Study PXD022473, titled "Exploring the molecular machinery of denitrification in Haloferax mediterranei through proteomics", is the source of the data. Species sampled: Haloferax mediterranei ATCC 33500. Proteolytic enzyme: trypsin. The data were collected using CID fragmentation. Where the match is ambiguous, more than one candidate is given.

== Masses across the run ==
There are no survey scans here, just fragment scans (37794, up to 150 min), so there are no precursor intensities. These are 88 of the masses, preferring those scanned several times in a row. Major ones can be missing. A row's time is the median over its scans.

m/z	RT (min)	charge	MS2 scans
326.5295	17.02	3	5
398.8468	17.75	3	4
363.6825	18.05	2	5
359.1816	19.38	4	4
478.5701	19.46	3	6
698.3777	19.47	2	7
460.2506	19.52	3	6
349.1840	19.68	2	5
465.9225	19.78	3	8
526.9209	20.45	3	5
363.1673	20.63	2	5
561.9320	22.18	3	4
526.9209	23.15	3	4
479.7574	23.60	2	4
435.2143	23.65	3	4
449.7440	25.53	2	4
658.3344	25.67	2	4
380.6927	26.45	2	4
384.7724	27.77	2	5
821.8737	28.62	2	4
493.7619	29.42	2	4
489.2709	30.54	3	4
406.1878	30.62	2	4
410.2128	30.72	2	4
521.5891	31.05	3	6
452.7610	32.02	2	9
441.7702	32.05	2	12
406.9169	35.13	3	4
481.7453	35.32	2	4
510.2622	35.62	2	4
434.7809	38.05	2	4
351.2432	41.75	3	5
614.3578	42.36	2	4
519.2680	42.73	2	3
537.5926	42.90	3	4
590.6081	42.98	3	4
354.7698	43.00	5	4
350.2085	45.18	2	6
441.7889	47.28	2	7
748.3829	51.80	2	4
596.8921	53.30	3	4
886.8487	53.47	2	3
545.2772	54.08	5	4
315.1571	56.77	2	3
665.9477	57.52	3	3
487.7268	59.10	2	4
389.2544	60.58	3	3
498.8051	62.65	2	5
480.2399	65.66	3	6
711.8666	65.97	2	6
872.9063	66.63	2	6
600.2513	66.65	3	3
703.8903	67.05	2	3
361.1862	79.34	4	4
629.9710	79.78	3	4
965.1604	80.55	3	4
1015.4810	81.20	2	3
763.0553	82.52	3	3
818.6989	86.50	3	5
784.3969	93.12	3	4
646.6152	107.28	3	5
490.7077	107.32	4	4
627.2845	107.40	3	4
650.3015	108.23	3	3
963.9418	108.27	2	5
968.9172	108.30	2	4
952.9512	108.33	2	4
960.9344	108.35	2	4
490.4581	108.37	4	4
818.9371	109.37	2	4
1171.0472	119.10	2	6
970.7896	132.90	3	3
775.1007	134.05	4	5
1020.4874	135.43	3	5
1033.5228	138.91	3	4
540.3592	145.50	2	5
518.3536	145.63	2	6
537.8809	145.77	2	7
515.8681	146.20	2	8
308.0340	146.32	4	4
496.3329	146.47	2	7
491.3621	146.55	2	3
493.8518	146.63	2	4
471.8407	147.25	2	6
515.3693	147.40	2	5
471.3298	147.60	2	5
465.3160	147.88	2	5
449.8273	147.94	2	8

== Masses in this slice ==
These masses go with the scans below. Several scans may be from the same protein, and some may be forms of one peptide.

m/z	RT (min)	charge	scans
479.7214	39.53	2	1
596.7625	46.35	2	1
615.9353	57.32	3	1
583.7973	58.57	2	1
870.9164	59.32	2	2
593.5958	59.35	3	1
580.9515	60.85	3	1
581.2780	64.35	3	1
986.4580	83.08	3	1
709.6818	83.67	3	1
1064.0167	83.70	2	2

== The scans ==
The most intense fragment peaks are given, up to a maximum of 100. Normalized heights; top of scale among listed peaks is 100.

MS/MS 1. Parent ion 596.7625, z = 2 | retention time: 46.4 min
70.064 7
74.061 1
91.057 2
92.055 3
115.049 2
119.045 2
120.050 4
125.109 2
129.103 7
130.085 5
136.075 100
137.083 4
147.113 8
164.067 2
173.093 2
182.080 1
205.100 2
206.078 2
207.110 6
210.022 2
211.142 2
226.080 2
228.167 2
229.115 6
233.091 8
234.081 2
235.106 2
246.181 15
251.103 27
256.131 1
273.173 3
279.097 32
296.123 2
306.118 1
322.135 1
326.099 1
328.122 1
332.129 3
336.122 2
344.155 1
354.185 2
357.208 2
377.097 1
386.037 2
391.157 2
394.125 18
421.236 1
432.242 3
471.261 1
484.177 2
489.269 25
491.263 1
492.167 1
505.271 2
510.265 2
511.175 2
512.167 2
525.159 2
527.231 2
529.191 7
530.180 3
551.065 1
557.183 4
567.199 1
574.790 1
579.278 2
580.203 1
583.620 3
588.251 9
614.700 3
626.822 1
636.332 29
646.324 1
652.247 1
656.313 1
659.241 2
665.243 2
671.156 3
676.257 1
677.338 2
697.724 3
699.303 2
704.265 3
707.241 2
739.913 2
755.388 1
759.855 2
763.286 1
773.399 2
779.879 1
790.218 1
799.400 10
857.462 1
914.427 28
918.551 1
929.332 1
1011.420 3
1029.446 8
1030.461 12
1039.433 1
Peak labels: 147.113 (y1), 246.181 (y2), 432.242 (y4), 489.269 (y5), 636.332 (y6), 799.400 (y7), 914.427 (y8), 1029.446 (y9), 279.097 (b2), 394.125 (b3), 557.183 (b4), 704.265 (b5), 129.103 (y1-18), 130.085 (y1-17), 357.208 (y3-18), 471.261 (y5-18), 929.332 (b8-18), 251.103 (a2), 529.191 (a4), 676.257 (a5), 588.251 (precursor-17^2), 115.049 (GG internal), 136.075 (immonium Y)
Rank 1: YDDYFGGEVK
Conf.: 99%
Alternative assignments: none

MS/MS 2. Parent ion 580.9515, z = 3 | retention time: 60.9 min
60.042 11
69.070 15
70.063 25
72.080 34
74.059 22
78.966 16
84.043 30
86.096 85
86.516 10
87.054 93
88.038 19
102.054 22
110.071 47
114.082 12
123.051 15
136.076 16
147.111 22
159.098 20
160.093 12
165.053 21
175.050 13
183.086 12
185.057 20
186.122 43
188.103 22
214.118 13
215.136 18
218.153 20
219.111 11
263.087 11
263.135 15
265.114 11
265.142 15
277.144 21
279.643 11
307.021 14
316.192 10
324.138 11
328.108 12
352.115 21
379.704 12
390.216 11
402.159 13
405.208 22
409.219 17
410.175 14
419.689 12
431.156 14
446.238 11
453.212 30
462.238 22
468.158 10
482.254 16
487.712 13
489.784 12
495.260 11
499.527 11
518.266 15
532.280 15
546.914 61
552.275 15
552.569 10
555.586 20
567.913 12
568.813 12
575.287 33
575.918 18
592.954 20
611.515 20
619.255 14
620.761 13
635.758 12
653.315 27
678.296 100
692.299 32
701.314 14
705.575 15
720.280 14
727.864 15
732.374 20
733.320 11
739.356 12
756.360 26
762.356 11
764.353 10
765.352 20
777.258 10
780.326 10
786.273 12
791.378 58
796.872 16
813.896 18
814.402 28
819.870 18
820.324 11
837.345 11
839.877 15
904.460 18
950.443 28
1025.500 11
Peak labels: 147.111 (y1), 74.059 (y1^2), 218.153 (y2), 678.296 (y6), 791.378 (y7), 904.460 (y8), 727.864 (y12^2), 813.896 (y14^2), 950.443 (b8), 532.280 (b9^2), 762.356 (b13^2), 820.324 (b7-17), 410.175 (b7-18^2), 72.080 (immonium V), 84.043 (immonium E-18), 86.096 (immonium L/I), 88.038 (immonium D), 102.054 (immonium E), 110.071 (immonium H), 814.402 (y14^2 iso1)
Rank 1: NDGVHWQIIEDTDAK
Conf.: 90%
Alternative assignments: none

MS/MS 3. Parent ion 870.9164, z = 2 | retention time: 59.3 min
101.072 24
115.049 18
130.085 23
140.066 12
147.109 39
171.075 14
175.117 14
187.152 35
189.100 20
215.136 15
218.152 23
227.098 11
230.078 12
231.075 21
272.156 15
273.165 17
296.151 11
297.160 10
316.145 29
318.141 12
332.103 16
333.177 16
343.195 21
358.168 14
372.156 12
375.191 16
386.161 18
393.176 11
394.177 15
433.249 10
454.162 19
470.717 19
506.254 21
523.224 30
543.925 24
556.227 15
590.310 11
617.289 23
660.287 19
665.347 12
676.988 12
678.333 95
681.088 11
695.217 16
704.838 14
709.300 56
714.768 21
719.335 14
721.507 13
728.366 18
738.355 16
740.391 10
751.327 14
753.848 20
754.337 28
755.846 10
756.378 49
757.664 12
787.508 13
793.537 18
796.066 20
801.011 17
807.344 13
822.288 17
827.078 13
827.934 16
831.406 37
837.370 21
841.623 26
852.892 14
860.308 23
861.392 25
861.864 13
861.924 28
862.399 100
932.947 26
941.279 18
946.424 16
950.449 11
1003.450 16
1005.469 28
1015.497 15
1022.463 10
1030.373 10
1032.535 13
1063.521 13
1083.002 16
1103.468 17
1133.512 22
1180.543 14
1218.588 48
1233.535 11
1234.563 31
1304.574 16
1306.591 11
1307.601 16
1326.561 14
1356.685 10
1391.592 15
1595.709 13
Peak labels: 218.152 (y2), 333.177 (y3), 1032.535 (y9), 1218.588 (y10), 678.333 (y11^2), 756.378 (y13^2), 230.078 (b2), 386.161 (b4), 523.224 (b5), 709.300 (b6), 837.370 (b7), 950.449 (b8), 1063.521 (b9), 1307.601 (b11), 704.838 (b12^2), 130.085 (y1-17), 316.145 (y3-17), 660.287 (y6-18), 1015.497 (y9-17), 861.924 (precursor-18^2), 862.399 (precursor-17^2), 101.072 (immonium Q)
Rank 1: NDGVHWQIIEDTDAK
Conf.: 99%
Alternative assignments: none

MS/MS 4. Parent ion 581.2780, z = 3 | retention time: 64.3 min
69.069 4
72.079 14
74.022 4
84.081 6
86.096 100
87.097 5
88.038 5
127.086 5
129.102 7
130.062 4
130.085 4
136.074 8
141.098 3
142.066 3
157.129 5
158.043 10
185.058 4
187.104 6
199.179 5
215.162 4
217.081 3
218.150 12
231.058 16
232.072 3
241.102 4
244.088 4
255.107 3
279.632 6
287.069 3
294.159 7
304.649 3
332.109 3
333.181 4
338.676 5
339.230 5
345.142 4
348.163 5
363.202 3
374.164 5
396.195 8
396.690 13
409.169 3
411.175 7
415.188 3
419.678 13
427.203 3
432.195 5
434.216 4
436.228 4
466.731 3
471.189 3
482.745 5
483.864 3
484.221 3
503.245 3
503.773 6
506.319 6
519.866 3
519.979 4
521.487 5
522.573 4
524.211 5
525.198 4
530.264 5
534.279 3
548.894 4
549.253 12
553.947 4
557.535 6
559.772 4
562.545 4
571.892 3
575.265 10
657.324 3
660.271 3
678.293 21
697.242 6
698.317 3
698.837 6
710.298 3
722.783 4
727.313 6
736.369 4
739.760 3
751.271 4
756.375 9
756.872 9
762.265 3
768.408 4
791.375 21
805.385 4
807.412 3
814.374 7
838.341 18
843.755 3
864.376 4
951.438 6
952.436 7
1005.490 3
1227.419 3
Compared with scan 2, this peptide measures about 0.98 Da heavier. Recurring here: that scan's y2, y6 and y7. Shifted by that mass: scan 2's b8 to 951.438.
Peak labels: 218.150 (y2), 333.181 (y3), 434.216 (y4), 549.253 (y5), 678.293 (y6), 791.375 (y7), 396.195 (y7^2), 756.375 (y13^2), 231.058 (b2), 524.211 (b5), 710.298 (b6), 838.341 (b7), 419.678 (b7^2), 951.438 (b8), 129.102 (y1-18), 130.085 (y1-17), 660.271 (y6-18), 805.385 (y14-17^2), 88.038 (a1), 575.265 (precursor-18^3), 217.081 (DT internal), 332.109 (DTD internal), 72.079 (immonium V), 84.081 (immonium K-17), 86.096 (immonium L/I), 87.097 (immonium L/I iso1), 756.872 (y13^2 iso1), 952.436 (b8 iso1)
Rank 1: N(+0.98)DGVHWQIIEDTDAK
Conf.: 98%
Alternative assignments: none

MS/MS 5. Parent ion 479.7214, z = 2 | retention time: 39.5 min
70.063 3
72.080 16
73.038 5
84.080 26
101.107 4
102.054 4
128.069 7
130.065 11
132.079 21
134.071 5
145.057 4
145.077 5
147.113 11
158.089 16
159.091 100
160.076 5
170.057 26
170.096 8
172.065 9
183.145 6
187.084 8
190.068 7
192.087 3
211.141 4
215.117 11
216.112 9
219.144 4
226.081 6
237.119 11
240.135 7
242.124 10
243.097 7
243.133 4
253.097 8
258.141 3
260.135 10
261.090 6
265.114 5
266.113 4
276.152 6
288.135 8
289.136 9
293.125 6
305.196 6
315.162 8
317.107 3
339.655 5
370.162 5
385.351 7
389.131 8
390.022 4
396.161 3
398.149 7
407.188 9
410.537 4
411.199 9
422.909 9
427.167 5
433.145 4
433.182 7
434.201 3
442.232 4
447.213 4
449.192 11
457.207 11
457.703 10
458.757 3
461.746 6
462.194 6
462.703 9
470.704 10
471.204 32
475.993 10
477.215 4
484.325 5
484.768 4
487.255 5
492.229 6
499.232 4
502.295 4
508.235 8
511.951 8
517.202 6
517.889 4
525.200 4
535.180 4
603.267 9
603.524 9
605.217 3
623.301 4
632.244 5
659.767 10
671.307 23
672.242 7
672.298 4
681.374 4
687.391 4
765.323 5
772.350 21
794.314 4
Peak labels: 147.113 (y1), 276.152 (y2), 508.235 (y4), 671.307 (y5), 772.350 (y6), 288.135 (b2), 258.141 (y2-18), 433.182 (b3-18), 794.314 (b6-18), 260.135 (a2), 471.204 (precursor-17^2), 525.200 (YTME internal), 84.080 (immonium K-17), 101.107 (immonium K), 102.054 (immonium E), 159.091 (immonium W)
Rank 1: WTYTMEK
Conf.: 98%
Alternative assignments: none

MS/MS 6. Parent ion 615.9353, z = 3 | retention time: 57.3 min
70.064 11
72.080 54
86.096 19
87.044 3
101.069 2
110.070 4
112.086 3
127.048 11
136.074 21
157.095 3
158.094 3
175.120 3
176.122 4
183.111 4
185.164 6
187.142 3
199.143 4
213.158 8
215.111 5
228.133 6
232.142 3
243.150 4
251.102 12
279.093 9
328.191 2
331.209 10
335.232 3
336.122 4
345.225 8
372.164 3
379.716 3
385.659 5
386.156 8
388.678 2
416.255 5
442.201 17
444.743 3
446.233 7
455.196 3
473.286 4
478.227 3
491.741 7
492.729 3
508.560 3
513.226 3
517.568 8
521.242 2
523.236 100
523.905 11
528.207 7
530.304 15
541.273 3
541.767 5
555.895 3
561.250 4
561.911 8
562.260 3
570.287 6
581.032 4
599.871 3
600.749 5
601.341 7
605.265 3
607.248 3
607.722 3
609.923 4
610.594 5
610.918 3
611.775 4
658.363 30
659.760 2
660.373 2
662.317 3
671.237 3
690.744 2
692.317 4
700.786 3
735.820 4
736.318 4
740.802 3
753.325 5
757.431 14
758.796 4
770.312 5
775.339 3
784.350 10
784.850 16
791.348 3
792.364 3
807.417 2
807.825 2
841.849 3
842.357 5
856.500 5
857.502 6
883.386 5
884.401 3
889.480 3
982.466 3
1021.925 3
Peak labels: 175.120 (y1), 232.142 (y2), 331.209 (y3), 446.233 (y4), 662.317 (y6), 791.348 (y7), 692.317 (y12^2), 735.820 (y13^2), 784.350 (y14^2), 523.236 (y14^3), 841.849 (y15^2), 279.093 (b2), 158.094 (y1-17), 215.111 (y2-17), 775.339 (y14-18^2), 251.102 (a2), 609.923 (precursor-18^3), 70.064 (immonium P), 72.080 (immonium V), 86.096 (immonium L/I), 112.086 (immonium R-17), 136.074 (immonium Y), 736.318 (y13^2 iso1), 784.850 (y14^2 iso1), 842.357 (y15^2 iso1)
Rank 1: YDPSLVNVEETDDVGR with a calcium ion in place of two protons (+37.947 Da) (unlocalised)
Conf.: 65%
Alternative assignments: something else, 35%

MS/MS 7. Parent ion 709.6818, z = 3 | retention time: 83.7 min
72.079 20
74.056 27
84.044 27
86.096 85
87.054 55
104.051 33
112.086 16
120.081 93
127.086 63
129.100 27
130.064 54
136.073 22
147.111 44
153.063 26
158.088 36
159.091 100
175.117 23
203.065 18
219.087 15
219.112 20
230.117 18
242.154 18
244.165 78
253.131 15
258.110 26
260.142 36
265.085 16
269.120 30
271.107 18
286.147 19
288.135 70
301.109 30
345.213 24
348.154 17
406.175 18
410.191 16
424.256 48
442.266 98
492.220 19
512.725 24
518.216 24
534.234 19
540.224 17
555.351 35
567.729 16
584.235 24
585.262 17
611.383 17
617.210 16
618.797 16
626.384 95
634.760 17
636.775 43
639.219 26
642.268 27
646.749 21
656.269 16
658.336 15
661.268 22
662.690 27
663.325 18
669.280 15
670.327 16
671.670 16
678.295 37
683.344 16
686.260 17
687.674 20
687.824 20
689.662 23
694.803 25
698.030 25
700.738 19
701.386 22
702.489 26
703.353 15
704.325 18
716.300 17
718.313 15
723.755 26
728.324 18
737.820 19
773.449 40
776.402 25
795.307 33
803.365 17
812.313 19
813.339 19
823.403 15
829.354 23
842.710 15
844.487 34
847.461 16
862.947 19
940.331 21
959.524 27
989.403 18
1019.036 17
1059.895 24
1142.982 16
Peak labels: 147.111 (y1), 244.165 (y2), 345.213 (y3), 442.266 (y4), 555.351 (y5), 626.384 (y6), 773.449 (y7), 844.487 (y8), 959.524 (y9), 288.135 (b2), 812.313 (b6), 492.220 (b7^2), 642.268 (b10^2), 129.100 (y1-18), 424.256 (y4-18), 534.234 (b4-18), 540.224 (b8-18^2), 669.280 (b11-17^2), 260.142 (a2), 258.110 (ADA internal), 84.044 (immonium E-18), 86.096 (immonium L/I), 87.054 (immonium N), 104.051 (immonium M), 120.081 (immonium F), 136.073 (immonium Y), 159.091 (immonium W)
Rank 1: WTYTMEK(+43.01)NADAFAIPTPK
Conf.: 85%
Alternative assignments: something else, 15%

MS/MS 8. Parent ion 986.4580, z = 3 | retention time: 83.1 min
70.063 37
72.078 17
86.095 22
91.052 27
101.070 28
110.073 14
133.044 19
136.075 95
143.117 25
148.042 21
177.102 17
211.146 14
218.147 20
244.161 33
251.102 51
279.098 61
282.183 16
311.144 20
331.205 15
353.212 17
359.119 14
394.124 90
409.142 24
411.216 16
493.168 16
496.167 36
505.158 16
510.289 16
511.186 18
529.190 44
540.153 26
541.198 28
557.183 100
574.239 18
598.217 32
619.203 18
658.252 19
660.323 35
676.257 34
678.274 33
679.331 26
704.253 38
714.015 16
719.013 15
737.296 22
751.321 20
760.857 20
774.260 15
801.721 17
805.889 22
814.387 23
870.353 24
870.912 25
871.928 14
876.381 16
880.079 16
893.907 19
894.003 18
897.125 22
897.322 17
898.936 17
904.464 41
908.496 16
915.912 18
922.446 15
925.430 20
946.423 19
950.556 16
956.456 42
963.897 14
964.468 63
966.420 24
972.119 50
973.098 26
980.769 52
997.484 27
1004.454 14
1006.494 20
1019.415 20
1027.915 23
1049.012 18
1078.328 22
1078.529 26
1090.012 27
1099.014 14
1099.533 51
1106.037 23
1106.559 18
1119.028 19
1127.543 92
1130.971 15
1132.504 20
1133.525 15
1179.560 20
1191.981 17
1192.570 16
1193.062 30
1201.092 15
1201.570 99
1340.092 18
Peak labels: 218.147 (y2), 904.464 (y8), 870.912 (y15^2), 956.456 (y16^2), 1099.014 (y19^2), 1127.543 (y20^2), 1201.092 (y21^2), 279.098 (b2), 394.124 (b3), 557.183 (b4), 704.253 (b5), 870.353 (b15^2), 1201.570 (y10-17), 997.484 (y17-17^2), 1090.012 (y19-18^2), 1119.028 (y20-17^2), 1192.570 (y21-17^2), 251.102 (a2), 529.190 (a4), 676.257 (a5), 980.769 (precursor-17^3), 72.078 (immonium V), 86.095 (immonium L/I), 101.070 (immonium Q), 110.073 (immonium H), 136.075 (immonium Y), 1193.062 (y21-17^2 iso1)
Rank 1: YDDYFGGEVK(+43.01)NDGVHWQIIEDTDAK
Conf.: 25%
Alternative assignments: YDDYFGGEVKNDGVHWQIIEDTDAK(+43.01), 15%; something else, 60%
Localization is not certain.

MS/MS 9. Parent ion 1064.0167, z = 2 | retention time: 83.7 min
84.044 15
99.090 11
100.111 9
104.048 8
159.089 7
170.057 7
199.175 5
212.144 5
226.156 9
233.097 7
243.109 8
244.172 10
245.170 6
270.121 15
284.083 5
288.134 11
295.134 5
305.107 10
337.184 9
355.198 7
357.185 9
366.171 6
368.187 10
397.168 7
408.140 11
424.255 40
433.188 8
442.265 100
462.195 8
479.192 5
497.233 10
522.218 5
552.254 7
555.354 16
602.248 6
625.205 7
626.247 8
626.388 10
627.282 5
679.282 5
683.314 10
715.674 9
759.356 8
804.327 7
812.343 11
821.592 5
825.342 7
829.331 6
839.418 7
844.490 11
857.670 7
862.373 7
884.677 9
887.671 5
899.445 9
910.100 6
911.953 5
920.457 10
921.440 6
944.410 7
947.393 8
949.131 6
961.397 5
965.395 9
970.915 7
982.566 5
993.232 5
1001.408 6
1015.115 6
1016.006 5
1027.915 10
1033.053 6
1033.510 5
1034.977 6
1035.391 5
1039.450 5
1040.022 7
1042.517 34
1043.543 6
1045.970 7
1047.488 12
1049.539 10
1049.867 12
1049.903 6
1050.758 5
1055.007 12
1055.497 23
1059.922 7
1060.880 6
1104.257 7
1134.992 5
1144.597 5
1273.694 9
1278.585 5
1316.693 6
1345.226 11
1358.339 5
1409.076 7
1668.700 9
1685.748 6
Peak labels: 442.265 (y4), 555.354 (y5), 626.388 (y6), 844.490 (y8), 1144.597 (y11), 920.457 (y16^2), 288.134 (b2), 552.254 (b4), 812.343 (b6), 1685.748 (b14), 226.156 (y2-18), 424.255 (y4-18), 911.953 (y16-17^2), 270.121 (b2-18), 433.188 (b3-18), 159.089 (a1), 1055.007 (precursor-18^2), 1055.497 (precursor-17^2), 357.185 (K(+43.01)NA internal), 84.044 (immonium E-18)
Rank 1: WTYTMEK(+43.01)NADAFAIPTPK
Conf.: 35%
Alternative assignments: something else, 65%

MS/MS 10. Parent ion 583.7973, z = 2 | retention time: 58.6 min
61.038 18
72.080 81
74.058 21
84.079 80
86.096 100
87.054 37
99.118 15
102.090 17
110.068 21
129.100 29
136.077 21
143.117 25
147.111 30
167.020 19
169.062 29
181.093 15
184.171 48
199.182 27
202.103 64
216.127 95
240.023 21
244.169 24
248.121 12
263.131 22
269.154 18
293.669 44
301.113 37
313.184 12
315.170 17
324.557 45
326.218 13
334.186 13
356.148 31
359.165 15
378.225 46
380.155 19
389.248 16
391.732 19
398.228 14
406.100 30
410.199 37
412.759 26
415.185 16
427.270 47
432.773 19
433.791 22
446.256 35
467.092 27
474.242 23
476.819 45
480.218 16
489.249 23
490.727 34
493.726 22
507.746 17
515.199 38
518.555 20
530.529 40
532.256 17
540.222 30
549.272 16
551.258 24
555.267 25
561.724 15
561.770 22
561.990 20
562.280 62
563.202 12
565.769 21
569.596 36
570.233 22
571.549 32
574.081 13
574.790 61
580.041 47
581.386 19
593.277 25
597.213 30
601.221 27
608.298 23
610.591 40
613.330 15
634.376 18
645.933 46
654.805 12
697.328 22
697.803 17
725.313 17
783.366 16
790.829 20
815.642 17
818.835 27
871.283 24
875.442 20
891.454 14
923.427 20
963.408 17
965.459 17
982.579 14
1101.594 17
Peak labels: no ion series assigned
Rank 1: no reliable match

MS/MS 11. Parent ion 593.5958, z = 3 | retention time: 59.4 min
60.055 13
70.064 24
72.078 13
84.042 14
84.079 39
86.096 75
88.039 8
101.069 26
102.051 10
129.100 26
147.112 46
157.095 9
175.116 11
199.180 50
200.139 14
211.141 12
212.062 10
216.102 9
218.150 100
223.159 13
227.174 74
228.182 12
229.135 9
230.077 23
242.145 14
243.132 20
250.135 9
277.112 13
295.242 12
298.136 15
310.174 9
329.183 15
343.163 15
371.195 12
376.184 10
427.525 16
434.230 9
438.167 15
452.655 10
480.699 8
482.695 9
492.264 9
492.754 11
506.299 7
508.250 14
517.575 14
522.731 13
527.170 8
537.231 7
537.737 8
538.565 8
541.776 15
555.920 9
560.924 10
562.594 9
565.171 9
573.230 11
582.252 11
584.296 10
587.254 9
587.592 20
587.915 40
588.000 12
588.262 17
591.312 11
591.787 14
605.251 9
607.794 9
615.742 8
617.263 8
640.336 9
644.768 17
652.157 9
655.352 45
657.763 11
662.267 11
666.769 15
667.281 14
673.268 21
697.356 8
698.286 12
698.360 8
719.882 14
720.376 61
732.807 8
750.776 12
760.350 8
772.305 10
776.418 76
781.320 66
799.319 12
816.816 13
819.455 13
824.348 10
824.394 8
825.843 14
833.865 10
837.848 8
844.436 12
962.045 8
Peak labels: no ion series assigned
Rank 1: unknown

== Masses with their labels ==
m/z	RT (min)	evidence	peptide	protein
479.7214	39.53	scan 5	WTYTMEK	dppA
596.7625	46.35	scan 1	YDDYFGGEVK	dppA
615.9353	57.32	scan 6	YDPSLVNVEETDDVGR with a calcium ion in place of two protons (+37.947 Da) (unlocalised) (uncertain)	dppA, if the peptide is right
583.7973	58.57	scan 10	unlabelled	-
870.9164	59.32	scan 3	NDGVHWQIIEDTDAK	dppA
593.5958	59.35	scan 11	unlabelled	-
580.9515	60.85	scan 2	NDGVHWQIIEDTDAK	dppA
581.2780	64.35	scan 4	N(+0.98)DGVHWQIIEDTDAK	dppA
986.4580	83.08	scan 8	YDDYFGGEVK(+43.01)NDGVHWQIIEDTDAK (only a guess)	dppA, if the peptide is right
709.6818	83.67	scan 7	WTYTMEK(+43.01)NADAFAIPTPK	dppA
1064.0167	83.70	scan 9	WTYTMEK(+43.01)NADAFAIPTPK (only a guess)	dppA, if the peptide is right

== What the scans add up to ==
- Scans 1, 2, 3, 4, 5 and 7: 4 peptides of ABC transporter substrate-binding protein (dppA, I3R0P6). These scans cover residues 265-307 of its 615 residues. Scans 6, 8 and 9 may belong here too.